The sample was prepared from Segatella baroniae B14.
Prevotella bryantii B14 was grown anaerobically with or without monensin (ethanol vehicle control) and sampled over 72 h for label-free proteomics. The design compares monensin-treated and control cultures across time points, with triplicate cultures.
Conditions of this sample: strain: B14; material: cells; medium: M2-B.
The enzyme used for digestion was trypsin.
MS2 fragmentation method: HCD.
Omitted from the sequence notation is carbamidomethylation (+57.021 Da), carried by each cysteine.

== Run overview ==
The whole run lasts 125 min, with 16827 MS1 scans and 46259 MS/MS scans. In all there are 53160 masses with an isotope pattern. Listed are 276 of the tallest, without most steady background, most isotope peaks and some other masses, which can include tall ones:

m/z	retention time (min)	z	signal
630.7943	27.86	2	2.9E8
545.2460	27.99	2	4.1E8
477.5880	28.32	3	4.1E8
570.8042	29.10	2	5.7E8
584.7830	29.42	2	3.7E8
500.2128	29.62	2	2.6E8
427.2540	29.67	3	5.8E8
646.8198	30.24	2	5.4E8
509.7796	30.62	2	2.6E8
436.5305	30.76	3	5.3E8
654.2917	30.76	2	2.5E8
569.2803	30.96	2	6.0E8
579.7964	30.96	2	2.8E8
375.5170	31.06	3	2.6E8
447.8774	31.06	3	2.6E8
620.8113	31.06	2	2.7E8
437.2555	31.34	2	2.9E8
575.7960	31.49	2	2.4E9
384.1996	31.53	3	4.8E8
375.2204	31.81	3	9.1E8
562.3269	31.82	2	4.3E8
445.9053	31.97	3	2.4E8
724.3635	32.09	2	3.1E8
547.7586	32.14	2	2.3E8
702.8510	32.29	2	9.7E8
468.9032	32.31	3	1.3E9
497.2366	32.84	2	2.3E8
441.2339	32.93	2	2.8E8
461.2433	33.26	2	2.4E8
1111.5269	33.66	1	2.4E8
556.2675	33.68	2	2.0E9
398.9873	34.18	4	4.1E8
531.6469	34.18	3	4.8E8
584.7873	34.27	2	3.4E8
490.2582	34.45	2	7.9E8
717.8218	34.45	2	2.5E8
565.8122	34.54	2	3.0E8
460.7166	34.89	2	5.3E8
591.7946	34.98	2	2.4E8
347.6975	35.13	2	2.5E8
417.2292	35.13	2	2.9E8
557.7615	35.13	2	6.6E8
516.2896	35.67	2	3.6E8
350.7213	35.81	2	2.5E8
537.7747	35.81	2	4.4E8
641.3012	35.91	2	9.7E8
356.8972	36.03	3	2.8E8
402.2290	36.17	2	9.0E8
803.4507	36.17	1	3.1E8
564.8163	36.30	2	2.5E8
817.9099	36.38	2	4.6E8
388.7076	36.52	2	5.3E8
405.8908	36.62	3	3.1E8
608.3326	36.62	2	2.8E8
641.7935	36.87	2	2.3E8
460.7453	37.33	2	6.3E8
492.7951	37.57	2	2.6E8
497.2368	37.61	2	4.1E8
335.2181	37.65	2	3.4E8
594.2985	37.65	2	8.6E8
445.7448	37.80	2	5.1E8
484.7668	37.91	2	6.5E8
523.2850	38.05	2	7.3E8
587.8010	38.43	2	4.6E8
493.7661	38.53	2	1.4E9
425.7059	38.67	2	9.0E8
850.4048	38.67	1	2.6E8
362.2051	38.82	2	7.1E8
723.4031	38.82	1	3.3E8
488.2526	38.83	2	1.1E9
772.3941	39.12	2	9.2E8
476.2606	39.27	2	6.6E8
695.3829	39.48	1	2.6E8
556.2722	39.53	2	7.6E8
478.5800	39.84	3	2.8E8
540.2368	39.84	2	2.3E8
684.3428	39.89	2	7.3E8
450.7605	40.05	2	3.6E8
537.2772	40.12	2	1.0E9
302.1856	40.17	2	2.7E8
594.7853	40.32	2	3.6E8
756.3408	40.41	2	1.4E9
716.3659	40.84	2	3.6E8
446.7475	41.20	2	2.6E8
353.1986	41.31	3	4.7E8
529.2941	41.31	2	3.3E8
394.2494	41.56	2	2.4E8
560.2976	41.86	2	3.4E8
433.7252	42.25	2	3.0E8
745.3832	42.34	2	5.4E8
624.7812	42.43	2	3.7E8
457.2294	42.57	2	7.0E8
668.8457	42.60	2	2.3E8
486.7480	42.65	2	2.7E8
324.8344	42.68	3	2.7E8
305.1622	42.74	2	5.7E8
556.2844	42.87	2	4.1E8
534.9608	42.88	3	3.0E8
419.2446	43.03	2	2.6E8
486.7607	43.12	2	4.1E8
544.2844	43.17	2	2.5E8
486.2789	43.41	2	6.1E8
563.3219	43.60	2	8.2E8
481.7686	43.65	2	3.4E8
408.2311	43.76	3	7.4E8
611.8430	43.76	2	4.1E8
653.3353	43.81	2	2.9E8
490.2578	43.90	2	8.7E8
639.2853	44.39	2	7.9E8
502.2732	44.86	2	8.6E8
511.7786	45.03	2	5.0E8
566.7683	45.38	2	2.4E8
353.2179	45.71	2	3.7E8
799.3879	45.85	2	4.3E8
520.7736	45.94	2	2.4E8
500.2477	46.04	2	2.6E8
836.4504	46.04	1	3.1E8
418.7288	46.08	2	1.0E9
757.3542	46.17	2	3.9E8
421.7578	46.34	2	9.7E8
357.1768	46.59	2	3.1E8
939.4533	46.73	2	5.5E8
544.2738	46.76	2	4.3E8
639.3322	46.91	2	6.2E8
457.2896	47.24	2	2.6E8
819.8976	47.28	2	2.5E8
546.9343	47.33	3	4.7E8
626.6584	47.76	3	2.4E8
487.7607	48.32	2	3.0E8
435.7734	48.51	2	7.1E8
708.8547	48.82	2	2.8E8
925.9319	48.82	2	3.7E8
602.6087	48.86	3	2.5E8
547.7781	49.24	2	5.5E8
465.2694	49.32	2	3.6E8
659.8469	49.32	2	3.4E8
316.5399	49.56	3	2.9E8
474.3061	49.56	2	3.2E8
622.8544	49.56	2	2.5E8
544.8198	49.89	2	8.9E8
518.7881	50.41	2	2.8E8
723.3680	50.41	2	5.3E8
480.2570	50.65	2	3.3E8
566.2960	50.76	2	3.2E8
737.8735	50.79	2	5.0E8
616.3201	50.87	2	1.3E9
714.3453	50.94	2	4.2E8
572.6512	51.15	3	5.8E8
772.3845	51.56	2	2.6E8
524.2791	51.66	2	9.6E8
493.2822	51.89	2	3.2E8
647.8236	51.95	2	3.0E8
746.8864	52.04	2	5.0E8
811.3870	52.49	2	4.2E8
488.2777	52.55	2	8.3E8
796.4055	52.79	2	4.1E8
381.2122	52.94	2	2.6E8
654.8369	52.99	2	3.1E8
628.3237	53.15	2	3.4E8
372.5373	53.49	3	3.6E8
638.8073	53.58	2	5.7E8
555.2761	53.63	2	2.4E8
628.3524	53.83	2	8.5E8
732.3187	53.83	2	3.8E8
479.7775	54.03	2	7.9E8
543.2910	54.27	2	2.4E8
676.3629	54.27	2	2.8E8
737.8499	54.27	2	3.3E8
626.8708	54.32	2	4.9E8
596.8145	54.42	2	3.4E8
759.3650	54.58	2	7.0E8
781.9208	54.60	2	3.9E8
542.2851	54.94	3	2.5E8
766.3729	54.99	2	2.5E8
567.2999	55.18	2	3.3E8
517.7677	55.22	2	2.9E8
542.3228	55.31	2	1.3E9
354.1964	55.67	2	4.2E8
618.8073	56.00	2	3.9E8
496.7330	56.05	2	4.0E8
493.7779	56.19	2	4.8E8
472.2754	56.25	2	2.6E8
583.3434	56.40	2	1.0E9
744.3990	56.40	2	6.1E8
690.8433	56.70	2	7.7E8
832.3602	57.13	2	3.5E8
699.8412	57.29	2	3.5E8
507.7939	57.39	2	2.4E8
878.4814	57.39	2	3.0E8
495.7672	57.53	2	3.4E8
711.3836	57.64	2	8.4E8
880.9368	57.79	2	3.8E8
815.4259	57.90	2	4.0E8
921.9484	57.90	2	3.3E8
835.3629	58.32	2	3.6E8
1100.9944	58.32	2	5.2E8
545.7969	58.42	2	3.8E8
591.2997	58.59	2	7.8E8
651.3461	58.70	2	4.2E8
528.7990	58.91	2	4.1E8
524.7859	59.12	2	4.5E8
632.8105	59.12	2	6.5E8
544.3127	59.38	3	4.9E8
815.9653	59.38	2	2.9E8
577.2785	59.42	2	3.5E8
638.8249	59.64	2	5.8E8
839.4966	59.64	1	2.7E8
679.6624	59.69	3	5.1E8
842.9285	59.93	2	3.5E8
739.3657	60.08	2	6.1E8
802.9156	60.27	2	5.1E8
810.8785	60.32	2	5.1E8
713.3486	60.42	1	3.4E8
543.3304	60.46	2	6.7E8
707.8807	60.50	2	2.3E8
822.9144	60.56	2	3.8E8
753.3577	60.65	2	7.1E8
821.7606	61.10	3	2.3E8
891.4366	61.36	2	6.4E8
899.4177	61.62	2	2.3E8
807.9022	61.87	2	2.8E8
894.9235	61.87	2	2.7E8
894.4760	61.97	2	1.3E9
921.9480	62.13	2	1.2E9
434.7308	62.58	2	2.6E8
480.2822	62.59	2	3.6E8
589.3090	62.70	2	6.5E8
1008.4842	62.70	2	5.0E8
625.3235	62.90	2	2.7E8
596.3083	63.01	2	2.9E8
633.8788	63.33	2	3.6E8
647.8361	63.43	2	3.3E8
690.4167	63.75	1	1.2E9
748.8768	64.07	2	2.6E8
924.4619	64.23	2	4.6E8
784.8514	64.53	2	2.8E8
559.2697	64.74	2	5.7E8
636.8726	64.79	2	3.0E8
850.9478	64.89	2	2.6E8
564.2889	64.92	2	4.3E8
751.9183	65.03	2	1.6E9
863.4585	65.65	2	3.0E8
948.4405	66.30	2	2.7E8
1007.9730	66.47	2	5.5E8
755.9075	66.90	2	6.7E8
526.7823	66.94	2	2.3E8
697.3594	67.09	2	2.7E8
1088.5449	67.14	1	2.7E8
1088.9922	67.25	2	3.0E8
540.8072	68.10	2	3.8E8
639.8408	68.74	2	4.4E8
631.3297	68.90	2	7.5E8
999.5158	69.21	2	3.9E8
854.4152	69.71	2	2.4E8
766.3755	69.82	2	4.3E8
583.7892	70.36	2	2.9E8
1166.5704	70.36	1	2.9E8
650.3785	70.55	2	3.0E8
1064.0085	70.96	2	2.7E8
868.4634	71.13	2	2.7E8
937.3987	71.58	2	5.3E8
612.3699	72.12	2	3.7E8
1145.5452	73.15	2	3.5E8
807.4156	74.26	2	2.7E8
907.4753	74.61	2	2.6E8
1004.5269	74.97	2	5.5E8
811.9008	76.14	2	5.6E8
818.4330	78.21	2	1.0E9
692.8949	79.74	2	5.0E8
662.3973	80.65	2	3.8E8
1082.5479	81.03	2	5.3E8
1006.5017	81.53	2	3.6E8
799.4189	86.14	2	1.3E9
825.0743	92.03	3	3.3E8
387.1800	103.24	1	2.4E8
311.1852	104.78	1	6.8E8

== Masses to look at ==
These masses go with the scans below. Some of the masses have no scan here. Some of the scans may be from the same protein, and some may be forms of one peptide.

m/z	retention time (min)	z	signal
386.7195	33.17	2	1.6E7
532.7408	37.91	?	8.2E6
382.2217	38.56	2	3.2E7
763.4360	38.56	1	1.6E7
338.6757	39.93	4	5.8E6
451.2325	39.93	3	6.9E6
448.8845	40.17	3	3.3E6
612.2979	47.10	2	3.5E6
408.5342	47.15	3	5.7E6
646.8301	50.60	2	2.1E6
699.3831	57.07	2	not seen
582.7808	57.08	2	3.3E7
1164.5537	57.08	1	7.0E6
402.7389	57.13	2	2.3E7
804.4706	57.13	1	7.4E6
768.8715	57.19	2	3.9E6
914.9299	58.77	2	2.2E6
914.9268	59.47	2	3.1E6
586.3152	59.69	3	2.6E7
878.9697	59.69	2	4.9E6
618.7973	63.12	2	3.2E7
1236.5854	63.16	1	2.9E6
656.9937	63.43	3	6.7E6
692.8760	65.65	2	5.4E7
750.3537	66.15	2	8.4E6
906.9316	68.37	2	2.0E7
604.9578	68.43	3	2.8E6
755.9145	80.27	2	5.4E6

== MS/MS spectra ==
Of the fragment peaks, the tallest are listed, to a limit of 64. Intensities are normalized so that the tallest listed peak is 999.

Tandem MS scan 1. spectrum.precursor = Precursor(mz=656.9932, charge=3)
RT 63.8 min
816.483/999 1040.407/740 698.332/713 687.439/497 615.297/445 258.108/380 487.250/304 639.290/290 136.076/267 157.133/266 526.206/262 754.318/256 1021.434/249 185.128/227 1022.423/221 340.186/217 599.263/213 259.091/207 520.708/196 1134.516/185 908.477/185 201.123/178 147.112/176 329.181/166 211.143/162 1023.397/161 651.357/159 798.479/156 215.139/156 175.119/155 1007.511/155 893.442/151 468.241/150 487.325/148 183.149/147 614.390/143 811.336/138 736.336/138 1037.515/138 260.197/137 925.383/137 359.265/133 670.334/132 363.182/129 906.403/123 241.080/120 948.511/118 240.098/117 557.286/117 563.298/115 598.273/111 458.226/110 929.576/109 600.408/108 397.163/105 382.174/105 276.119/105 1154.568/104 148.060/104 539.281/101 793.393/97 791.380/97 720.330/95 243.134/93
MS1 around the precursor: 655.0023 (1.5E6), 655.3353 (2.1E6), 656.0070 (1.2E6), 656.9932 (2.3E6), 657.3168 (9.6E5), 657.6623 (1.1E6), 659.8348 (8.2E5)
Fragment annotation: 175.119: y1; 651.357: y6; 1154.568: y10; 736.336: y13²⁺; 185.128: b2; 157.133: a2; 136.076: imm. Y
Best match: LAAEIMDAFNNQGGAYKR
Certainty: very likely
From: Small ribosomal subunit protein uS7 (rpsG, D8E064, Segatella baroniae)
Likely interfering peptide: NTVGANYLLDDNNSIGMR/3 at m/z 656.31, with 363.182: y3; 563.298: y5; 720.330: b7; 791.380: y7; 906.403: y8; 1021.434: y9; 1134.516: y10

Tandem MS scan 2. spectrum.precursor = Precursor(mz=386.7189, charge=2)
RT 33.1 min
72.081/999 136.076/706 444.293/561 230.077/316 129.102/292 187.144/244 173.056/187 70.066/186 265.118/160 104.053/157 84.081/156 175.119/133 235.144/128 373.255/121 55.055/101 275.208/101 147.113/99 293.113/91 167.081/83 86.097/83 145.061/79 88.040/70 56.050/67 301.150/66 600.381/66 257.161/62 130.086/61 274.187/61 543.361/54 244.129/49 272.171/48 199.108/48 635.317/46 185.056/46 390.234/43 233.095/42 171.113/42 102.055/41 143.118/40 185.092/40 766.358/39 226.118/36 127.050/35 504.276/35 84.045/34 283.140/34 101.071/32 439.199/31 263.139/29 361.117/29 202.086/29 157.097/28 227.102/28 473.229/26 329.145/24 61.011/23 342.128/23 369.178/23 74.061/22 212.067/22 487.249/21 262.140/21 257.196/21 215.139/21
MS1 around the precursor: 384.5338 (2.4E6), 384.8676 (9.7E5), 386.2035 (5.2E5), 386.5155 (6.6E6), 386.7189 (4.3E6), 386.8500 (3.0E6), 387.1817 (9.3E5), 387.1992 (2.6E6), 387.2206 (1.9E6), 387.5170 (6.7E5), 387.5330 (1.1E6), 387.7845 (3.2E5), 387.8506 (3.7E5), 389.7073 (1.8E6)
Fragment annotation: 175.119: y1; 274.187: y2; 373.255: y3; 444.293: y4; 543.361: y5; 600.381: y6; 173.056: b2; 230.077: b3; 329.145: b4; 257.161: y2-NH3; 212.067: b3-H2O; 88.040: a1; 145.061: a2; 301.150: a4; 129.102: internal-GV-CO; 143.118: internal-VA-CO; 157.097: internal-GV; 171.113: internal-VA; 72.081: imm. V
Best match: DGGVAVVR
Certainty: near certain
From: Uncharacterized protein (PBR_1688, D8DVT0, Segatella baroniae)

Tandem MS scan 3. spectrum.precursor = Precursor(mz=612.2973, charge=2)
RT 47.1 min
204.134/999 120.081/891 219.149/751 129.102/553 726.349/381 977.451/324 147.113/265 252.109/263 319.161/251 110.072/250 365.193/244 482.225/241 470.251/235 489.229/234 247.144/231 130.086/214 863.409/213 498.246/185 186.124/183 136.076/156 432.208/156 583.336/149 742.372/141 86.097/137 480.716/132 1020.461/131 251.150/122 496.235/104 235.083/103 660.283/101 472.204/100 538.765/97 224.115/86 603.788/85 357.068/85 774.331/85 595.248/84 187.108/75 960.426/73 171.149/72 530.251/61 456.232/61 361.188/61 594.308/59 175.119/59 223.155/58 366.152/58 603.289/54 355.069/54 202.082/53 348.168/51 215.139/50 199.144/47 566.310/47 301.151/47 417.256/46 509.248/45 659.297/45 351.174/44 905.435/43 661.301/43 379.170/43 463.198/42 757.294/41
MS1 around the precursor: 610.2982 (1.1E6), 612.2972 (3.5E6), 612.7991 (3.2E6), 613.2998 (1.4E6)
Fragment annotation: 147.113: y1; 204.134: y2; 319.161: y3; 482.225: y4; 726.349: y6; 863.409: y7; 432.208: y7²⁺; 977.451: y8; 489.229: y8²⁺; 538.765: y9²⁺; 247.144: b2; 361.188: b3; 498.246: b4; 742.372: b6; 905.435: b7; 1020.461: b8; 129.102: y1-H2O; 130.086: y1-NH3; 186.124: y2-H2O; 187.108: y2-NH3; 301.151: y3-H2O; 960.426: y8-NH3; 480.716: y8-NH3²⁺; 530.251: y9-NH3²⁺; 594.308: b5-NH3; 219.149: a2; 470.251: a4; 603.289: prec-H2O²⁺; 603.788: prec-NH3²⁺; 223.155: internal-HL-CO; 224.115: internal-NH-CO; 251.150: internal-HL; 252.109: internal-NH; 365.193: internal-NHL; 496.235: internal-NHLM; 86.097: imm. L/I; 110.072: imm. H; 120.081: imm. F; 136.076: imm. Y
Best match: FVNHLMYDGK
Certainty: near certain
From: Small ribosomal subunit protein uS7 (rpsG, D8E064, Segatella baroniae)

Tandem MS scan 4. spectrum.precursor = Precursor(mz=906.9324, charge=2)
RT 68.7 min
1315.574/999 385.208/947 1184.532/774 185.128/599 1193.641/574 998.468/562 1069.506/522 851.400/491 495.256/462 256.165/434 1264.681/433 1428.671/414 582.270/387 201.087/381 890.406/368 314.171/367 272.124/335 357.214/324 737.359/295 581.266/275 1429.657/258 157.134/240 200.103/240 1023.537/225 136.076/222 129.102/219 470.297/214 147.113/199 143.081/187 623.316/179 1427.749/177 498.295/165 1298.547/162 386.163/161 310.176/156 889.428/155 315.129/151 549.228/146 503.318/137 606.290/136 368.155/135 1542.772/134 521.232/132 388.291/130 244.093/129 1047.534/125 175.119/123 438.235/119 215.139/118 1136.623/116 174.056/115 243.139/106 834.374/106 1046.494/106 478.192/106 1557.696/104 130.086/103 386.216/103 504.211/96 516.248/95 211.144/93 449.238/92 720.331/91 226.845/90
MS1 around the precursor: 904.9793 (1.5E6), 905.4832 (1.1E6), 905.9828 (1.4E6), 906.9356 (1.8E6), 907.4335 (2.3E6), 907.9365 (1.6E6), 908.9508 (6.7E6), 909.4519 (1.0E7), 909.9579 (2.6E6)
Compared with scan 1, this peptide measures about 156.11 Da lighter. Shared peaks include scan 1's b2. Shifted by that mass: scan 1's y6 to 495.256 (y5 here), y10 to 998.468 (y9 here).
Fragment annotation: 147.113: y1; 310.176: y2; 438.235: y4; 495.256: y5; 623.316: y6; 737.359: y7; 851.400: y8; 998.468: y9; 1069.506: y10; 1184.532: y11; 1315.574: y12; 1557.696: y14; 185.128: b2; 256.165: b3; 385.208: b4; 498.295: b5; 129.102: y1-H2O; 130.086: y1-NH3; 606.290: y6-NH3; 720.331: y7-NH3; 834.374: y8-NH3; 1298.547: y12-NH3; 157.134: a2; 357.214: a4; 470.297: a5; 143.081: internal-AA; 201.087: internal-AE; 272.124: internal-AAE; 314.171: internal-AEI; 136.076: imm. Y
Best match: LAAEIMDAFNNQGGAYK
Certainty: near certain
From: Small ribosomal subunit protein uS7 (rpsG, D8E064, Segatella baroniae)

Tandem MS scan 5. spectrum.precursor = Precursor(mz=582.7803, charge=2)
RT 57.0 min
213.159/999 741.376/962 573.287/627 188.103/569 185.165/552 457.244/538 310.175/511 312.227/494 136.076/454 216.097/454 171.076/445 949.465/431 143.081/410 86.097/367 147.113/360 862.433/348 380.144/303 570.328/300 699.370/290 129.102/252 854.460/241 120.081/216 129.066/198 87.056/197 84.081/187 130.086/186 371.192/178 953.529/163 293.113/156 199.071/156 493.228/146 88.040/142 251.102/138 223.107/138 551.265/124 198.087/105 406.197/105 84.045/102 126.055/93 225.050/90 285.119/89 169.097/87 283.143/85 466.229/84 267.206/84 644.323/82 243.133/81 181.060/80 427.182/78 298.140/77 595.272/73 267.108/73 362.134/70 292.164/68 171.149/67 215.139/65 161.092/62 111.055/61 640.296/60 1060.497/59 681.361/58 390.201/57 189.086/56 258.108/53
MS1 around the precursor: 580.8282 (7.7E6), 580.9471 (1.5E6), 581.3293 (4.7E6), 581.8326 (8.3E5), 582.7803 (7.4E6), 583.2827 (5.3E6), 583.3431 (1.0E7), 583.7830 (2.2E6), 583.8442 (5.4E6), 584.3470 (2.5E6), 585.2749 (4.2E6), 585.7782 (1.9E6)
Fragment annotation: 147.113: y1; 310.175: y2; 457.244: y3; 570.328: y4; 699.370: y5; 862.433: y6; 949.465: y7; 216.097: b2; 129.102: y1-H2O; 130.086: y1-NH3; 292.164: y2-H2O; 681.361: y5-H2O; 466.229: y7-H2O²⁺; 198.087: b2-H2O; 199.071: b2-NH3; 285.119: b3-H2O; 87.056: a1; 188.103: a2; 362.134: internal-SYE-H2O; 380.144: internal-SYE; 390.201: internal-EIF; 406.197: internal-YEI; 493.228: internal-SYEI; 84.045: imm. E-H2O; 84.081: imm. K-NH3; 86.097: imm. L/I; 120.081: imm. F; 136.076: imm. Y
Best match: NTSYEIFYK
Certainty: near certain
From: Small ribosomal subunit protein uS7 (rpsG, D8E064, Segatella baroniae)
Likely interfering peptide: VLVLPAPAEEK/2 at m/z 583.34, with 213.159: b2; 312.227: b3; 573.287: y5; 644.323: y6; 741.376: y7; 854.460: y8; 953.529: y9

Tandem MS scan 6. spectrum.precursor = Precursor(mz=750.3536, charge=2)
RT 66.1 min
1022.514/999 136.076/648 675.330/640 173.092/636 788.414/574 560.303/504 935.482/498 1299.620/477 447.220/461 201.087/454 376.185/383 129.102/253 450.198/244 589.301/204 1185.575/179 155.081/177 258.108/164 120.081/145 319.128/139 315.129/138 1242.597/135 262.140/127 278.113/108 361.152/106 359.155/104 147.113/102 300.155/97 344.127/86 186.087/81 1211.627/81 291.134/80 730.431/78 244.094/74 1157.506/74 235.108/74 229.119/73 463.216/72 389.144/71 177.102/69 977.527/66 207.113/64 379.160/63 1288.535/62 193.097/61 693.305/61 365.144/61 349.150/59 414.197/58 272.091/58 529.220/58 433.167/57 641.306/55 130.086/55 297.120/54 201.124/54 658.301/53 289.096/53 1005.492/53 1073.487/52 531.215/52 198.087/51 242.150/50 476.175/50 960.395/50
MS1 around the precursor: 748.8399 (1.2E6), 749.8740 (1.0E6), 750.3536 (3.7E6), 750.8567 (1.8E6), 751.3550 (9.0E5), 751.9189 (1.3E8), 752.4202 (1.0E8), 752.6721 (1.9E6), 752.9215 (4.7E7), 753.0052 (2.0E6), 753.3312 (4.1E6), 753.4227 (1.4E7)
Fragment annotation: 147.113: y1; 262.140: y2; 376.185: y3; 447.220: y4; 560.303: y5; 675.330: y6; 788.414: y7; 935.482: y8; 1022.514: y9; 1185.575: y10; 1242.597: y11; 1299.620: y12; 201.087: b2; 258.108: b3; 315.129: b4; 129.102: y1-H2O; 130.086: y1-NH3; 359.155: y3-NH3; 658.301: y6-NH3; 1005.492: y9-NH3; 641.306: y12-H2O²⁺; 297.120: b4-H2O; 173.092: a2; 186.087: internal-AN; 201.124: internal-ID-CO; 207.113: internal-SF-CO; 229.119: internal-ID; 235.108: internal-SF; 244.094: internal-EGG; 278.113: internal-GGY; 300.155: internal-DLA; 365.144: internal-GGYS; 414.197: internal-DLAN; 463.216: internal-SFID; 120.081: imm. F; 136.076: imm. Y
Best match: AEGGYSFIDLANDK
Certainty: near certain
From: Uncharacterized protein (PBR_1688, D8DVT0, Segatella baroniae)

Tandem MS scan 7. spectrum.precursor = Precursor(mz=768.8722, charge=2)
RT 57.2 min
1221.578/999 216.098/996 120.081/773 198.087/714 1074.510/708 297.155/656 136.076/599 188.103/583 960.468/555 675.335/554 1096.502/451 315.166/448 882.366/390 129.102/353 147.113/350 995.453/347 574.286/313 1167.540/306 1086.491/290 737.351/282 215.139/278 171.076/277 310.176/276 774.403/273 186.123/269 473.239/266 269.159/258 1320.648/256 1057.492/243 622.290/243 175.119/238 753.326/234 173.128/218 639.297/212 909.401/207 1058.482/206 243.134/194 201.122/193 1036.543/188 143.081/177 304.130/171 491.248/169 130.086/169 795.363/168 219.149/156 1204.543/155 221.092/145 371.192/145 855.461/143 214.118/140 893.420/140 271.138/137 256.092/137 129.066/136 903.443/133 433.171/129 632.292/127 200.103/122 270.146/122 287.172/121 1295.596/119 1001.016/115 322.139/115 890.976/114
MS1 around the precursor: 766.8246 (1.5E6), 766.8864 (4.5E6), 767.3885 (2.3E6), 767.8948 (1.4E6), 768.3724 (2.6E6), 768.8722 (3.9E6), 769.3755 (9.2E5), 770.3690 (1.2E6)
Fragment annotation: 147.113: y1; 310.176: y2; 473.239: y3; 574.286: y4; 675.335: y5; 774.403: y6; 903.443: y7; 960.468: y8; 1074.510: y9; 1221.578: y10; 1320.648: y11; 216.098: b2; 315.166: b3; 129.102: y1-H2O; 130.086: y1-NH3; 1057.492: y9-NH3; 1204.543: y10-NH3; 198.087: b2-H2O; 297.155: b3-H2O; 188.103: a2; 287.172: a3; 173.128: internal-TV-CO; 201.122: internal-TV; 120.081: imm. F; 136.076: imm. Y
Best match: NTVFNGEVTTYYK via the M+1 peak
Certainty: near certain
From: Uncharacterized protein (PBR_1688, D8DVT0, Segatella baroniae)

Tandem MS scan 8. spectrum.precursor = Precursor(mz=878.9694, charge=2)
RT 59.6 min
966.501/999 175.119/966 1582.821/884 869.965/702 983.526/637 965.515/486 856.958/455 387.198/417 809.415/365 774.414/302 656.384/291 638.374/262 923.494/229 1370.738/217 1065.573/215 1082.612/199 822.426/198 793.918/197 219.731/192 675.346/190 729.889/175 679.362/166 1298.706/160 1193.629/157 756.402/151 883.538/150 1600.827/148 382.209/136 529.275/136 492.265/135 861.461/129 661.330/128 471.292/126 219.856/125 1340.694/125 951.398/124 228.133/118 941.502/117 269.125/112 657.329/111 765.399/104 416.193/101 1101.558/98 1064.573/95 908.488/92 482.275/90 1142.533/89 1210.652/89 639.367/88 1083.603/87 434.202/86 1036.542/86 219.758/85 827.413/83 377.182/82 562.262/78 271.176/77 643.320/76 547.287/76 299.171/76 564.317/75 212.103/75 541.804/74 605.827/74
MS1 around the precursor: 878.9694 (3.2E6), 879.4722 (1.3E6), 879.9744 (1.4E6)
Fragment annotation: 175.119: y1; 387.198: y3; 656.384: y5; 983.526: y8; 492.265: y8²⁺; 541.804: y9²⁺; 1210.652: y10; 605.827: y10²⁺; 679.362: y11²⁺; 729.889: y12²⁺; 765.399: y13²⁺; 793.918: y14²⁺; 822.426: y15²⁺; 228.133: b3; 299.171: b4; 547.287: b6; 675.346: b7; 774.414: b8; 1101.558: b11; 1370.738: b13; 1582.821: b15; 638.374: y5-H2O; 965.515: y8-H2O; 966.501: y8-NH3; 1065.573: y9-NH3; 1193.629: y10-NH3; 1340.694: y11-NH3; 382.209: b5-H2O; 529.275: b6-H2O; 657.329: b7-H2O; 756.402: b8-H2O; 271.176: a4; 869.965: prec-H2O²⁺; 377.182: internal-TFQ; 482.275: internal-IRPD
Best match: IGGATFQVPTEIRPDR
Certainty: near certain
From: Small ribosomal subunit protein uS7 (rpsG, D8E064, Segatella baroniae)

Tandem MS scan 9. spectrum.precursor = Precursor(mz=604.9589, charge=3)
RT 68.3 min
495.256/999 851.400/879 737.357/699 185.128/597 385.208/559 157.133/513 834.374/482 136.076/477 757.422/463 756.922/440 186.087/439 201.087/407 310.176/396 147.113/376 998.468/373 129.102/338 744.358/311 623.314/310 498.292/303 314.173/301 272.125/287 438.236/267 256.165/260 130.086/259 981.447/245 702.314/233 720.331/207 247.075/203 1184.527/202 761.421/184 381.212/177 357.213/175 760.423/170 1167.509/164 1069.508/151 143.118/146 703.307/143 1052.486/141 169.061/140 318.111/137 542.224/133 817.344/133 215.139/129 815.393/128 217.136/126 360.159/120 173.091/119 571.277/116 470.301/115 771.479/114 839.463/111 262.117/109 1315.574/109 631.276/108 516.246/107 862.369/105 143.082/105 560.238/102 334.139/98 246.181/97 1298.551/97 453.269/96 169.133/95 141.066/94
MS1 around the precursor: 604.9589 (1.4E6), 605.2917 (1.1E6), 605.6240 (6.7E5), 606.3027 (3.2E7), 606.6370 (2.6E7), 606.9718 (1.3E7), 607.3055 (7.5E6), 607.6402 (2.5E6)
The same neutral mass as scan 4, in a different charge state and at about the same time. Shared peaks include scan 4's y5, y6, y7, y8, y9, y10, y11 and y12.
Fragment annotation: 147.113: y1; 310.176: y2; 381.212: y3; 438.236: y4; 495.256: y5; 623.314: y6; 737.357: y7; 851.400: y8; 998.468: y9; 1069.508: y10; 1184.527: y11; 1315.574: y12; 185.128: b2; 256.165: b3; 385.208: b4; 498.292: b5; 744.358: b7; 815.393: b8; 129.102: y1-H2O; 130.086: y1-NH3; 720.331: y7-NH3; 834.374: y8-NH3; 981.447: y9-NH3; 1052.486: y10-NH3; 1167.509: y11-NH3; 1298.551: y12-NH3; 157.133: a2; 357.213: a4; 143.082: internal-AA; 173.091: internal-AE-CO; 186.087: internal-QG; 201.087: internal-AE; 247.075: internal-MD; 262.117: internal-FN; 272.125: internal-AAE; 314.173: internal-AEI; 318.111: internal-MDA; 334.139: internal-DAF; 360.159: internal-IMD; 136.076: imm. Y
Best match: LAAEIMDAFNNQGGAYK
Certainty: near certain
From: Small ribosomal subunit protein uS7 (rpsG, D8E064, Segatella baroniae)

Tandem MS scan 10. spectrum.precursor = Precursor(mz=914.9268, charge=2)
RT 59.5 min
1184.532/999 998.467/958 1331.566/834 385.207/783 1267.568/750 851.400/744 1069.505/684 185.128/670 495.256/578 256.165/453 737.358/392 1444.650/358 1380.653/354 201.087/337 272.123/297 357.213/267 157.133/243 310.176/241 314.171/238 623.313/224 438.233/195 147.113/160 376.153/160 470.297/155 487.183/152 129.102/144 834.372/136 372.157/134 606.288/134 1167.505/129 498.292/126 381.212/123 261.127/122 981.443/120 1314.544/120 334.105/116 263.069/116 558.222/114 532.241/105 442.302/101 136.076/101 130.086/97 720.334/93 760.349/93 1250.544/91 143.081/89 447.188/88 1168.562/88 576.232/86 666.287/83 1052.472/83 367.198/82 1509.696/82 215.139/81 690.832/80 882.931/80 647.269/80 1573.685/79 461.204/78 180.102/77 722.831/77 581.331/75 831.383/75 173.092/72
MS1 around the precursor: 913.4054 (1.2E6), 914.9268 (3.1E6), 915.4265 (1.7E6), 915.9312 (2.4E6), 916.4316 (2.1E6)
Against scan 9, this peptide measures about 15.98 Da heavier. Recurring here: that scan's y4, y5, y6, y7, y8, y9, y10 and y11. Moved by the same mass: scan 9's b7 to 760.349, b8 to 831.383, y12 to 1331.566.
Fragment annotation: 147.113: y1; 310.176: y2; 381.212: y3; 438.233: y4; 495.256: y5; 623.313: y6; 737.358: y7; 851.400: y8; 998.467: y9; 1069.505: y10; 1184.532: y11; 1331.566: y12; 666.287: y12²⁺; 1444.650: y13; 722.831: y13²⁺; 1573.685: y14; 185.128: b2; 256.165: b3; 385.207: b4; 498.292: b5; 760.349: b7; 831.383: b8; 129.102: y1-H2O; 130.086: y1-NH3; 606.288: y6-NH3; 720.334: y7-NH3; 834.372: y8-NH3; 981.443: y9-NH3; 1052.472: y10-NH3; 1167.505: y11-NH3; 1267.568: y12-CH4SO; 1314.544: y12-NH3; 1380.653: y13-CH4SO; 690.832: y13-CH4SO²⁺; 1509.696: y14-CH4SO; 367.198: b4-H2O; 581.331: b6-CH4SO; 157.133: a2; 357.213: a4; 470.297: a5; 882.931: prec-CH4SO²⁺; 143.081: internal-AA; 173.092: internal-AE-CO; 201.087: internal-AE; 261.127: internal-IM(ox); 263.069: internal-M(ox)D; 272.123: internal-AAE; 314.171: internal-AEI; 334.105: internal-M(ox)DA; 376.153: internal-IM(ox)D; 447.188: internal-IM(ox)DA; 461.204: internal-AEIM(ox); 136.076: imm. Y
Best match: LAAEIM(ox)DAFNNQGGAYK
Certainty: near certain
From: Small ribosomal subunit protein uS7 (rpsG, D8E064, Segatella baroniae)

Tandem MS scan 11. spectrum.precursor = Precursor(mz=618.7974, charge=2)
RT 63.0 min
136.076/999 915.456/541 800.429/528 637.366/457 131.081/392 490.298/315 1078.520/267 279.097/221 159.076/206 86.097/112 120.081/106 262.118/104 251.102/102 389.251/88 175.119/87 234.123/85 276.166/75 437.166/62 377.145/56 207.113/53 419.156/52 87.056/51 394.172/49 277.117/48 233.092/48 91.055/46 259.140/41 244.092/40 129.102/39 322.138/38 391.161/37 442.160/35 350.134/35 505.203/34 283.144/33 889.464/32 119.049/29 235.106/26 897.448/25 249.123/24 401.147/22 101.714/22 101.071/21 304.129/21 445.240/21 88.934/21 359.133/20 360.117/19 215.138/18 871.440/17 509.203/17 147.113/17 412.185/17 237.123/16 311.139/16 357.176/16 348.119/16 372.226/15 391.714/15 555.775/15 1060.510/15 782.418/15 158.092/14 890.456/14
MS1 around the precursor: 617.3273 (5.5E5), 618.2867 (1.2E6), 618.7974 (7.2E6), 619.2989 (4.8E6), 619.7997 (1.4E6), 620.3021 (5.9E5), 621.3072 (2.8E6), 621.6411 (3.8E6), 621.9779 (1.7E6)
Fragment annotation: 175.119: y1; 276.166: y2; 389.251: y3; 490.298: y4; 637.366: y5; 800.429: y6; 915.456: y7; 1078.520: y8; 159.076: b2; 322.138: b3; 437.166: b4; 158.092: y1-NH3; 259.140: y2-NH3; 372.226: y3-NH3; 782.418: y6-H2O; 391.714: y6-H2O²⁺; 897.448: y7-H2O; 1060.510: y8-H2O; 304.129: b3-H2O; 419.156: b4-H2O; 131.081: a2; 207.113: internal-AY-CO; 215.138: internal-TI; 235.106: internal-AY; 249.123: internal-FT; 251.102: internal-YD-CO; 279.097: internal-YD; 283.144: internal-YF-CO; 311.139: internal-YF; 350.134: internal-AYD; 412.185: internal-YFT; 442.160: internal-YDY; 86.097: imm. L/I; 120.081: imm. F; 136.076: imm. Y
Best match: SAYDYFTITR
Certainty: near certain
From: Uncharacterized protein (PBR_1688, D8DVT0, Segatella baroniae)

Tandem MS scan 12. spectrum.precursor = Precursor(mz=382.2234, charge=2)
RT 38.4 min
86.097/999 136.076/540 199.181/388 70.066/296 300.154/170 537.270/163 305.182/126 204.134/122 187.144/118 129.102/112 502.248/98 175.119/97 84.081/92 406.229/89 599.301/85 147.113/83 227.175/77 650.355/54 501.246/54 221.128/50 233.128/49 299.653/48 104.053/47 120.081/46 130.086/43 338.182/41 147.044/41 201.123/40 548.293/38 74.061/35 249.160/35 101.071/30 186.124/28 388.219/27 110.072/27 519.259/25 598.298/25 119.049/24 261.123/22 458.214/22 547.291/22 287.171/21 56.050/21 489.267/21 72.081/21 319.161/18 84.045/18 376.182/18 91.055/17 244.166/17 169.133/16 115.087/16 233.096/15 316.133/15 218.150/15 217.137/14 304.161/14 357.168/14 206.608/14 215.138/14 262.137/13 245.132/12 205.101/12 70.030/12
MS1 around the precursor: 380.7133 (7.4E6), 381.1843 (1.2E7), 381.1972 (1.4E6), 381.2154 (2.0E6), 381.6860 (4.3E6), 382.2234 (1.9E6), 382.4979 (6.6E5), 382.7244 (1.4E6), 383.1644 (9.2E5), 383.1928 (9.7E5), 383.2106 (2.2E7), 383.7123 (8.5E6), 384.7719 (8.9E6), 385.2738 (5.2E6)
Fragment annotation: 147.113: y1; 204.134: y2; 305.182: y3; 406.229: y4; 537.270: y5; 650.355: y6; 227.175: b2; 129.102: y1-H2O; 130.086: y1-NH3; 186.124: y2-H2O; 287.171: y3-H2O; 388.219: y4-H2O; 519.259: y5-H2O; 199.181: a2; 205.101: internal-MT-CO; 217.137: internal-LM-CO; 233.096: internal-MT; 245.132: internal-LM; 74.061: imm. T; 84.081: imm. K-NH3; 86.097: imm. L/I; 104.053: imm. M
Best match: LLMTTGK
Certainty: near certain
From: Uncharacterized protein (PBR_1688, D8DVT0, Segatella baroniae)

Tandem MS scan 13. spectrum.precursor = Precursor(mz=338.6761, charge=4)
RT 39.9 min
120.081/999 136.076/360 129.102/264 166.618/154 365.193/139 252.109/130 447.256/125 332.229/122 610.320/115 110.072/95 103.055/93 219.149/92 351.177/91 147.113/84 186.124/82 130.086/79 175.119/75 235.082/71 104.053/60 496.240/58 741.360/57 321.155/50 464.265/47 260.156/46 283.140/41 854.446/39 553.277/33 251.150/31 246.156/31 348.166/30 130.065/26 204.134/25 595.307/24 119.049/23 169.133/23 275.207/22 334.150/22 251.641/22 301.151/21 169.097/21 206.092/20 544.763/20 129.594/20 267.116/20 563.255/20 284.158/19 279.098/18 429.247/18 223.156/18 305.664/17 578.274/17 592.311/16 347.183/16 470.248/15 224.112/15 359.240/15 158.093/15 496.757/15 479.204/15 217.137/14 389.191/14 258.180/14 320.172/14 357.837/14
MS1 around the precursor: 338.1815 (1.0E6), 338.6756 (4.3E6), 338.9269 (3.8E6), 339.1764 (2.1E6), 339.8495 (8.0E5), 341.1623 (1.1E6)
Against scan 3, this peptide measures about 128.10 Da heavier. The peaks in common include that scan's y1. Shifted by that mass, divided by the ion's charge: scan 3's y2 to 332.229 (y3 here), y3 to 447.256 (y4 here), y4 to 610.320 (y5 here), y6 to 854.446 (y7 here), y8²⁺ to 553.277 (y9²⁺ here).
Fragment annotation: 147.113: y1; 275.207: y2; 332.229: y3; 166.618: y3²⁺; 447.256: y4; 610.320: y5; 305.664: y5²⁺; 741.360: y6; 854.446: y7; 553.277: y9²⁺; 129.102: y1-H2O; 130.086: y1-NH3; 258.180: y2-NH3; 129.594: y2-NH3²⁺; 429.247: y4-H2O; 592.311: y5-H2O; 544.763: y9-NH3²⁺; 219.149: a2; 186.124: internal-GK; 223.156: internal-HL-CO; 224.112: internal-NH-CO; 251.150: internal-HL; 252.109: internal-NH; 279.098: internal-YD; 301.151: internal-DGK; 351.177: internal-VNH; 365.193: internal-NHL; 464.265: internal-VNHL; 104.053: imm. M; 110.072: imm. H; 120.081: imm. F; 136.076: imm. Y
Best match: FVNHLMYDGKK
Certainty: near certain
From: Small ribosomal subunit protein uS7 (rpsG, D8E064, Segatella baroniae)

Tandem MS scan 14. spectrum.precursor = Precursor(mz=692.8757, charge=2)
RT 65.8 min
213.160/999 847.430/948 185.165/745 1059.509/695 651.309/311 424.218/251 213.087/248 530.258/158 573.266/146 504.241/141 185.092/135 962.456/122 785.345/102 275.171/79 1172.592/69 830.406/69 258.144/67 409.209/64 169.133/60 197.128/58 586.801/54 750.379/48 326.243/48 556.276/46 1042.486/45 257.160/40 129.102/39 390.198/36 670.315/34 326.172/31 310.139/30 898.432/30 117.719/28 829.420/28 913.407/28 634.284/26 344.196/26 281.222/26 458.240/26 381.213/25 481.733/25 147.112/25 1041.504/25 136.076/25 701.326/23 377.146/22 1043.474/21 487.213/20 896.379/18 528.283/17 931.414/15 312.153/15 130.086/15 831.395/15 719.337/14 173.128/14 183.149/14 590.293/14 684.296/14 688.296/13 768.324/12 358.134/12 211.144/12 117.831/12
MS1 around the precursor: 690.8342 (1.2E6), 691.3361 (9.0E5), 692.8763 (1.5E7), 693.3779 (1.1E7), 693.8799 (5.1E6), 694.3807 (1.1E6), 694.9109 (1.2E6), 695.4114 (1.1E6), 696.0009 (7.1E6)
Fragment annotation: 147.112: y1; 275.171: y2; 390.198: y3; 504.241: y4; 651.309: y5; 750.379: y6; 847.430: y7; 424.218: y7²⁺; 962.456: y8; 481.733: y8²⁺; 1059.509: y9; 530.258: y9²⁺; 1172.592: y10; 586.801: y10²⁺; 213.160: b2; 326.243: b3; 129.102: y1-H2O; 130.086: y1-NH3; 257.160: y2-H2O; 258.144: y2-NH3; 487.213: y4-NH3; 634.284: y5-NH3; 829.420: y7-H2O; 830.406: y7-NH3; 1041.504: y9-H2O; 1042.486: y9-NH3; 185.165: a2; 169.133: internal-PV-CO; 183.149: internal-IP-CO; 185.092: internal-PD-CO; 197.128: internal-PV; 211.144: internal-IP; 213.087: internal-PD; 310.139: internal-PDP; 312.153: internal-DPV; 326.172: internal-IPD; 344.196: internal-PVF; 358.134: internal-NDQ; 377.146: internal-FND; 409.209: internal-PDPV; 458.240: internal-PVFN; 556.276: internal-PDPVF; 573.266: internal-PVFND; 670.315: internal-PDPVFN; 701.326: internal-PVFNDQ
Best match: VIIPDPVFNDQK
Certainty: near certain
From: Small ribosomal subunit protein uS7 (rpsG, D8E064, Segatella baroniae)

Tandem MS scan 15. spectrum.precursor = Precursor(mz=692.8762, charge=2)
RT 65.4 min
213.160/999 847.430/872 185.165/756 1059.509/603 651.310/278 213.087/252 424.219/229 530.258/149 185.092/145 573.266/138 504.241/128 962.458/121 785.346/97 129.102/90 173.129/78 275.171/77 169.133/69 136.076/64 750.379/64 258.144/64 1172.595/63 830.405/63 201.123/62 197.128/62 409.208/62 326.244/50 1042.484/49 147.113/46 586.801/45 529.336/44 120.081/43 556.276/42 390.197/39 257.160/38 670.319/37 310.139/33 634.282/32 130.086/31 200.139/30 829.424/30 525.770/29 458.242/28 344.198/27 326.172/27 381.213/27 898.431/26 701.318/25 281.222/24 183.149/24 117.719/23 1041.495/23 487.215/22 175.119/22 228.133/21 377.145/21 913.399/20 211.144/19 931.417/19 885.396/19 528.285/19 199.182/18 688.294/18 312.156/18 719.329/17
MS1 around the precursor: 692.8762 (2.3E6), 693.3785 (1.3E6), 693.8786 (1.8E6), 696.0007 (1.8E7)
Same precursor as scan 14 and at about the same time. Shared peaks include that scan's y6, y7, y7²⁺, y8, y9, y9²⁺, y10 and y10²⁺.
Fragment annotation: 147.113: y1; 275.171: y2; 390.197: y3; 504.241: y4; 651.310: y5; 750.379: y6; 847.430: y7; 424.219: y7²⁺; 962.458: y8; 1059.509: y9; 530.258: y9²⁺; 1172.595: y10; 586.801: y10²⁺; 213.160: b2; 326.244: b3; 129.102: y1-H2O; 130.086: y1-NH3; 257.160: y2-H2O; 258.144: y2-NH3; 487.215: y4-NH3; 634.282: y5-NH3; 829.424: y7-H2O; 830.405: y7-NH3; 1041.495: y9-H2O; 1042.484: y9-NH3; 185.165: a2; 169.133: internal-PV-CO; 183.149: internal-IP-CO; 185.092: internal-PD-CO; 197.128: internal-PV; 211.144: internal-IP; 213.087: internal-PD; 310.139: internal-PDP; 312.156: internal-DPV; 326.172: internal-IPD; 344.198: internal-PVF; 377.145: internal-FND; 409.208: internal-PDPV; 458.242: internal-PVFN; 556.276: internal-PDPVF; 573.266: internal-PVFND; 670.319: internal-PDPVFN; 120.081: imm. F
Best match: VIIPDPVFNDQK
Certainty: near certain
From: Small ribosomal subunit protein uS7 (rpsG, D8E064, Segatella baroniae)

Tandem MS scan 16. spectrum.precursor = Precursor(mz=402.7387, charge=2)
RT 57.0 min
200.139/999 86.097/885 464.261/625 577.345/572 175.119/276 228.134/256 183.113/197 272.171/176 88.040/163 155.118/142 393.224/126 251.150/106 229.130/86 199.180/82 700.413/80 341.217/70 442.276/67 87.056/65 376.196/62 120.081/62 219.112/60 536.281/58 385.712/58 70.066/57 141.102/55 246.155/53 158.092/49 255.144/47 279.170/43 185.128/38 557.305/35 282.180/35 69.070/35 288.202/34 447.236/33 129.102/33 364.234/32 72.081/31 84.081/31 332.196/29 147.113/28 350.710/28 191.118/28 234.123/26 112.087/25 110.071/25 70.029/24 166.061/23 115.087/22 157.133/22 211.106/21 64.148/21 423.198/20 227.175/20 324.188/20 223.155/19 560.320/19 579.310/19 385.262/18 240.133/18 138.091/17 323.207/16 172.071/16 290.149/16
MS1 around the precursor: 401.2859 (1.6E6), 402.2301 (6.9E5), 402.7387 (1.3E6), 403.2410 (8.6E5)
Fragment annotation: 175.119: y1; 246.155: y2; 393.224: y3; 464.261: y4; 577.345: y5; 228.134: b2; 341.217: b3; 158.092: y1-NH3; 229.130: y2-NH3; 376.196: y3-NH3; 447.236: y4-NH3; 560.320: y5-NH3; 211.106: b2-NH3; 323.207: b3-H2O; 324.188: b3-NH3; 87.056: a1; 200.139: a2; 157.133: internal-IA-CO; 185.128: internal-IA; 191.118: internal-AF-CO; 199.180: internal-LI-CO; 219.112: internal-AF; 227.175: internal-LI; 290.149: internal-AFA; 332.196: internal-IAF; 86.097: imm. L/I; 112.087: imm. R-NH3; 120.081: imm. F
Best match: NLIAFAR
Certainty: near certain
From: Small ribosomal subunit protein uS7 (rpsG, D8E064, Segatella baroniae)

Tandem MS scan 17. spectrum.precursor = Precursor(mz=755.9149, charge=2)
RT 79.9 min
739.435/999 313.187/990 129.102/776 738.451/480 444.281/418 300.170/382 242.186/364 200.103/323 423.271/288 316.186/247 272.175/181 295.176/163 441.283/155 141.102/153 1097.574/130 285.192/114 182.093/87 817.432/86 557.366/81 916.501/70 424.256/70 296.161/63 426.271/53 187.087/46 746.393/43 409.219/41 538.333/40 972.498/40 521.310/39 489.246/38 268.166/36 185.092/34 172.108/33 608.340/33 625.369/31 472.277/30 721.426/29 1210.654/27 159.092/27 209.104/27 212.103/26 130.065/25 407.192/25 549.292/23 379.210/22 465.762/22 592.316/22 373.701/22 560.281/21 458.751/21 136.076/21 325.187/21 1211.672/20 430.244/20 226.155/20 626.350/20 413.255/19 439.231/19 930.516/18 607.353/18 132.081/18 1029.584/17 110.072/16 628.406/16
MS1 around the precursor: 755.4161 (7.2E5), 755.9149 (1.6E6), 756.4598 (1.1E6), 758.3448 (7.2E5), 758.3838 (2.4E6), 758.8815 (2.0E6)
Fragment annotation: no ion series assigned
Best match: unidentified

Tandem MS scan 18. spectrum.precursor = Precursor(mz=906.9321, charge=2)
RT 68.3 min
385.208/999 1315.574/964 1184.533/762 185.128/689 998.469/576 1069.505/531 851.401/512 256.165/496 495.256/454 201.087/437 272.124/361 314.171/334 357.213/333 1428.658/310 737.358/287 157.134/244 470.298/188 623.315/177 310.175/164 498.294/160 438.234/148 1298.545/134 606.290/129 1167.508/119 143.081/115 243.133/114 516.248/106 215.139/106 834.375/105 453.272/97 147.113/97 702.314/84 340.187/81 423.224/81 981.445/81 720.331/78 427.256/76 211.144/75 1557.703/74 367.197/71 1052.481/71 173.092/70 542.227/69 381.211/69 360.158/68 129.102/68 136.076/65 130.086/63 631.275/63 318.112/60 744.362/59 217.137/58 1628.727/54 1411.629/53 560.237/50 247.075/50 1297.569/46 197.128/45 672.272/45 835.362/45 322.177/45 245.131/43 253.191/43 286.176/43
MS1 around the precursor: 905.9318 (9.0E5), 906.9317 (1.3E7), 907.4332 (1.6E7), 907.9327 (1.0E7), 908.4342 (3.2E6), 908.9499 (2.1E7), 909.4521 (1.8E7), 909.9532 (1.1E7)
Same precursor as scan 4 and at about the same time. Recurring here: scan 4's y6, y7, y8, y9, y10, y11, y12 and y14.
Fragment annotation: 147.113: y1; 310.175: y2; 381.211: y3; 438.234: y4; 495.256: y5; 623.315: y6; 737.358: y7; 851.401: y8; 998.469: y9; 1069.505: y10; 1184.533: y11; 1315.574: y12; 1428.658: y13; 1557.703: y14; 1628.727: y15; 185.128: b2; 256.165: b3; 385.208: b4; 498.294: b5; 744.362: b7; 129.102: y1-H2O; 130.086: y1-NH3; 606.290: y6-NH3; 720.331: y7-NH3; 834.375: y8-NH3; 981.445: y9-NH3; 1052.481: y10-NH3; 1167.508: y11-NH3; 1297.569: y12-H2O; 1298.545: y12-NH3; 1411.629: y13-NH3; 367.197: b4-H2O; 157.134: a2; 357.213: a4; 470.298: a5; 143.081: internal-AA; 173.092: internal-AE-CO; 201.087: internal-AE; 215.139: internal-EI-CO; 217.137: internal-IM-CO; 243.133: internal-EI; 245.131: internal-IM; 247.075: internal-MD; 272.124: internal-AAE; 314.171: internal-AEI; 318.112: internal-MDA; 360.158: internal-IMD; 136.076: imm. Y
Best match: LAAEIMDAFNNQGGAYK
Certainty: near certain
From: Small ribosomal subunit protein uS7 (rpsG, D8E064, Segatella baroniae)

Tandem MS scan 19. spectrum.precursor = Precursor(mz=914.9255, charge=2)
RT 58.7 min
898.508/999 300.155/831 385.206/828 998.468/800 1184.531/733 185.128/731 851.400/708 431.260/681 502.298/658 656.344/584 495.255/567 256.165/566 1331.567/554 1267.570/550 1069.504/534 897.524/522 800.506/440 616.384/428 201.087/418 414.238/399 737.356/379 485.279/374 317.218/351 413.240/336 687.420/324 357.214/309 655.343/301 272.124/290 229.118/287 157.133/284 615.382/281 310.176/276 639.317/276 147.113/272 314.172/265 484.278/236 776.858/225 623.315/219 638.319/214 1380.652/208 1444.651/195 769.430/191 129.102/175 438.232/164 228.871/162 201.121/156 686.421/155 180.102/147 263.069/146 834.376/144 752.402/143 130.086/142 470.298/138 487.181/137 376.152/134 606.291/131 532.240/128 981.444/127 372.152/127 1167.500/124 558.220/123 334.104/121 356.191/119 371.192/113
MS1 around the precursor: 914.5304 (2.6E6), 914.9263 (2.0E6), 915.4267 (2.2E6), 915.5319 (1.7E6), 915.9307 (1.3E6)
The same precursor as scan 10. Shared peaks include scan 10's y6, y7, y8, y9, y10, y11, y12 and y13.
Fragment annotation: 147.113: y1; 310.176: y2; 438.232: y4; 495.255: y5; 623.315: y6; 737.356: y7; 851.400: y8; 998.468: y9; 1069.504: y10; 1184.531: y11; 1331.567: y12; 1444.651: y13; 185.128: b2; 256.165: b3; 385.206: b4; 129.102: y1-H2O; 130.086: y1-NH3; 606.291: y6-NH3; 834.376: y8-NH3; 981.444: y9-NH3; 1167.500: y11-NH3; 1267.570: y12-CH4SO; 1380.652: y13-CH4SO; 157.133: a2; 357.214: a4; 272.124: internal-AAE; 314.172: internal-AEI; 334.104: internal-M(ox)DA; 376.152: internal-IM(ox)D
Best match: LAAEIM(ox)DAFNNQGGAYK
Certainty: near certain
From: Small ribosomal subunit protein uS7 (rpsG, D8E064, Segatella baroniae)

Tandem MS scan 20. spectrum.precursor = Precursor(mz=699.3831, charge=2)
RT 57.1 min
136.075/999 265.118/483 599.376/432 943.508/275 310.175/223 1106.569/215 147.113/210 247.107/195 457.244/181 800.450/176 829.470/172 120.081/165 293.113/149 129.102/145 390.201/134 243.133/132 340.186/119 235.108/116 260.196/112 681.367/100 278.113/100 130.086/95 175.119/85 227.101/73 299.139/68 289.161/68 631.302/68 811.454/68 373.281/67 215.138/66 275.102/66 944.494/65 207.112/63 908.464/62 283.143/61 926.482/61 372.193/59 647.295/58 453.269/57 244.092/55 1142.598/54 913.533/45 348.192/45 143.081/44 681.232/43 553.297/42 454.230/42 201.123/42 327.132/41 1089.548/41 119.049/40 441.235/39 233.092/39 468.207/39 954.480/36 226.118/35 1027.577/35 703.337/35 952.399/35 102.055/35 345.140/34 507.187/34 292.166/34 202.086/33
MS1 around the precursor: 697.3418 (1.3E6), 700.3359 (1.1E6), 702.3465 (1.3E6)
Fragment annotation: 147.113: y1; 800.450: y7; 913.533: y8; 1027.577: y9; 1142.598: y10; 143.081: b2; 129.102: y1-H2O; 130.086: y1-NH3; 468.207: b5-NH3; 102.055: imm. E
Best match: AALDNITPQVEVK
Certainty: very likely
From: Small ribosomal subunit protein uS7 (rpsG, D8E064, Segatella baroniae)
Likely interfering peptide: EYYNETPEILK/2 at m/z 699.84, with 260.196: y2; 293.113: b2; 373.281: y3; 599.376: y5; 829.470: y7; 943.508: y8; 1106.569: y9

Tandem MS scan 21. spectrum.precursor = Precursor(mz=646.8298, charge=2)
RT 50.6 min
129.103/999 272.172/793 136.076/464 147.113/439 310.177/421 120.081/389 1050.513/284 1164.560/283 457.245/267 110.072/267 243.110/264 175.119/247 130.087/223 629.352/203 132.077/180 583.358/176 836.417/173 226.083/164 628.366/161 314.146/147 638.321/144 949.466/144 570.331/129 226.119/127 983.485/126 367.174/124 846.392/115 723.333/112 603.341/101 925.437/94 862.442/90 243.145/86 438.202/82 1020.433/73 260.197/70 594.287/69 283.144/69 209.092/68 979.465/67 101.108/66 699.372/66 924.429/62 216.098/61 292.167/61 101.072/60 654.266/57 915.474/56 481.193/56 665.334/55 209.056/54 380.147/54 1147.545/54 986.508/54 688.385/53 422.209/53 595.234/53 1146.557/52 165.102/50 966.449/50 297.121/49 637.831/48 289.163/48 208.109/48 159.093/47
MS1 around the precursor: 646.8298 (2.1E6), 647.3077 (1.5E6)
Relative to scan 5, this peptide measures about 128.10 Da heavier. Recurring here: that scan's y1, y2, y3, y4, y5, y6 and y7.
Fragment annotation: 147.113: y1; 310.177: y2; 457.245: y3; 570.331: y4; 699.372: y5; 862.442: y6; 949.466: y7; 1050.513: y8; 1164.560: y9; 243.145: b2; 594.287: b5; 723.333: b6; 836.417: b7; 983.485: b8; 1146.557: b9; 129.103: y1-H2O; 130.087: y1-NH3; 292.167: y2-H2O; 226.119: b2-NH3; 101.108: a1; 637.831: prec-H2O²⁺; 638.321: prec-NH3²⁺; 216.098: internal-NT; 380.147: internal-SYE; 481.193: internal-TSYE; 120.081: imm. F; 136.076: imm. Y
Best match: KNTSYEIFYK
Certainty: near certain
From: Small ribosomal subunit protein uS7 (rpsG, D8E064, Segatella baroniae)

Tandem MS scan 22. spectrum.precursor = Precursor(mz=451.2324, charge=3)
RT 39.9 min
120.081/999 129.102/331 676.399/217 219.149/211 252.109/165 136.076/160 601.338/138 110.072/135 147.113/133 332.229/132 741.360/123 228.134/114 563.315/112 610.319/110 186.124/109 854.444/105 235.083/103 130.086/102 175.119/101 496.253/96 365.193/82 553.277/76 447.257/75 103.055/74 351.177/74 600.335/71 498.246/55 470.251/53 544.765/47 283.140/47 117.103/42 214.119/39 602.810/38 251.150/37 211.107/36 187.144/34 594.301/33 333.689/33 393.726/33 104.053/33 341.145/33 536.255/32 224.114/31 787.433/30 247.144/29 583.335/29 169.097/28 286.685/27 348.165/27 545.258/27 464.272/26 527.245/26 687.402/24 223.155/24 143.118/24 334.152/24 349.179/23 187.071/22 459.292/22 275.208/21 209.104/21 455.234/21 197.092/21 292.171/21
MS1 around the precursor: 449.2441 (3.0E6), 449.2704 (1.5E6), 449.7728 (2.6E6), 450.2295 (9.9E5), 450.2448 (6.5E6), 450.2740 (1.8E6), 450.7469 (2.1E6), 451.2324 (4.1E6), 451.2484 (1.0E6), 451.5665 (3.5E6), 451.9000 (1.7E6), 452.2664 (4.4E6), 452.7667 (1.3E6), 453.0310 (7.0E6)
Same neutral mass as scan 13, in a different charge state and at about the same time. Recurring here: that scan's y1, y2, y3, y4, y5, y6, y7 and y9²⁺.
Fragment annotation: 147.113: y1; 275.208: y2; 332.229: y3; 447.257: y4; 610.319: y5; 741.360: y6; 854.444: y7; 496.253: y8²⁺; 553.277: y9²⁺; 602.810: y10²⁺; 247.144: b2; 498.246: b4; 129.102: y1-H2O; 130.086: y1-NH3; 544.765: y9-NH3²⁺; 594.301: b5-NH3; 219.149: a2; 470.251: a4; 186.124: internal-GK; 214.119: internal-VN; 223.155: internal-HL-CO; 224.114: internal-NH-CO; 251.150: internal-HL; 252.109: internal-NH; 351.177: internal-VNH; 365.193: internal-NHL; 545.258: internal-HLMY; 104.053: imm. M; 110.072: imm. H; 120.081: imm. F; 136.076: imm. Y
Best match: FVNHLMYDGKK
Certainty: near certain
From: Small ribosomal subunit protein uS7 (rpsG, D8E064, Segatella baroniae)

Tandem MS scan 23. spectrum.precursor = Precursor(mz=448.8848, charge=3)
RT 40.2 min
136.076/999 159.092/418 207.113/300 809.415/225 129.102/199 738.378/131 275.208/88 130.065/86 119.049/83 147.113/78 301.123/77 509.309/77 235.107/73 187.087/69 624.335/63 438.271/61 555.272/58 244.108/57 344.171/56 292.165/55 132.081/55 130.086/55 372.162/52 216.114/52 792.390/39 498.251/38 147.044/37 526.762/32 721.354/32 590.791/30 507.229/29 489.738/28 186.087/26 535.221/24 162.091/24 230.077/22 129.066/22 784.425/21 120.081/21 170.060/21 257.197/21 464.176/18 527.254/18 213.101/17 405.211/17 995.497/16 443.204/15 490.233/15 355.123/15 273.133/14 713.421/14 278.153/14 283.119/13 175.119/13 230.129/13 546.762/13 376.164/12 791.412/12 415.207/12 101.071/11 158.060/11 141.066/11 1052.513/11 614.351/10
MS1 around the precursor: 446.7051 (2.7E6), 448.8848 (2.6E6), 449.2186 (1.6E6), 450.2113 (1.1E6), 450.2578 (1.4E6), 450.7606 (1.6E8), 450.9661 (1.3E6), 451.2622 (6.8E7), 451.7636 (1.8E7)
Fragment annotation: no ion series assigned
Best match: no confident match
A peptide near this m/z would explain some peaks: YAGGWANDAYKK/3 at m/z 448.55, with 147.113: y1; 235.107: b2; 275.208: y2; 438.271: y3; 509.309: y4; 624.335: y5; 738.378: y6; 809.415: y7; 995.497: y8; 1052.513: y9

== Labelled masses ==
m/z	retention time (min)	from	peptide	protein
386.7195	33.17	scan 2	DGGVAVVR	Uncharacterized protein (D8DVT0)
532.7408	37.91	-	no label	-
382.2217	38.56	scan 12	LLMTTGK	Uncharacterized protein (D8DVT0)
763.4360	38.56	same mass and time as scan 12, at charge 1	LLMTTGK	Uncharacterized protein (D8DVT0)
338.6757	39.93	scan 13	FVNHLMYDGKK	rpsG
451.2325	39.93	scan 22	FVNHLMYDGKK	rpsG
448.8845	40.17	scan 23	no label	-
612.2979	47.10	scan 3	FVNHLMYDGK	rpsG
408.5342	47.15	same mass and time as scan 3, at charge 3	FVNHLMYDGK	rpsG
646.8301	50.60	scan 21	KNTSYEIFYK	rpsG
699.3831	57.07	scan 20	AALDNITPQVEVK	rpsG
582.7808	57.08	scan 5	NTSYEIFYK	rpsG
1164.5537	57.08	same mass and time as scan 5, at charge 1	NTSYEIFYK	rpsG
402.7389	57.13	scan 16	NLIAFAR	rpsG
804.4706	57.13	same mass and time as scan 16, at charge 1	NLIAFAR	rpsG
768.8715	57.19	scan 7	NTVFNGEVTTYYK via the M+1 peak	Uncharacterized protein (D8DVT0)
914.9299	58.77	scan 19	LAAEIM(ox)DAFNNQGGAYK	rpsG
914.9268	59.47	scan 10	LAAEIM(ox)DAFNNQGGAYK	rpsG
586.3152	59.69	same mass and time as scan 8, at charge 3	IGGATFQVPTEIRPDR	rpsG
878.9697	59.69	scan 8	IGGATFQVPTEIRPDR	rpsG
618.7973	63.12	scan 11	SAYDYFTITR	Uncharacterized protein (D8DVT0)
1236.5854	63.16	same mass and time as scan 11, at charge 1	SAYDYFTITR	Uncharacterized protein (D8DVT0)
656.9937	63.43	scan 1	LAAEIMDAFNNQGGAYKR	rpsG
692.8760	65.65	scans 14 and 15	VIIPDPVFNDQK	rpsG
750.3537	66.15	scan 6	AEGGYSFIDLANDK	Uncharacterized protein (D8DVT0)
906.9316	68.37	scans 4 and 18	LAAEIMDAFNNQGGAYK	rpsG
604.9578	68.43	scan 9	LAAEIMDAFNNQGGAYK	rpsG
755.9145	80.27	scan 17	no label	-

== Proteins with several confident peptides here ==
- Scans 1, 3, 4, 5, 8, 9, 10, 13, 14, 15, 16, 18, 19, 20, 21 and 22: 10 peptides of Small ribosomal subunit protein uS7 (rpsG, D8E064, Segatella baroniae). These scans cover residues 10-21, 25-44, 66-78, 82-97, 105-111 and 122-139 of its 158 residues.
- Scans 2, 6, 7, 11 and 12: 5 peptides of Uncharacterized protein (PBR_1688, D8DVT0, Segatella baroniae). These scans cover residues 55-61, 80-106, 131-138 and 144-153 of its 170 residues.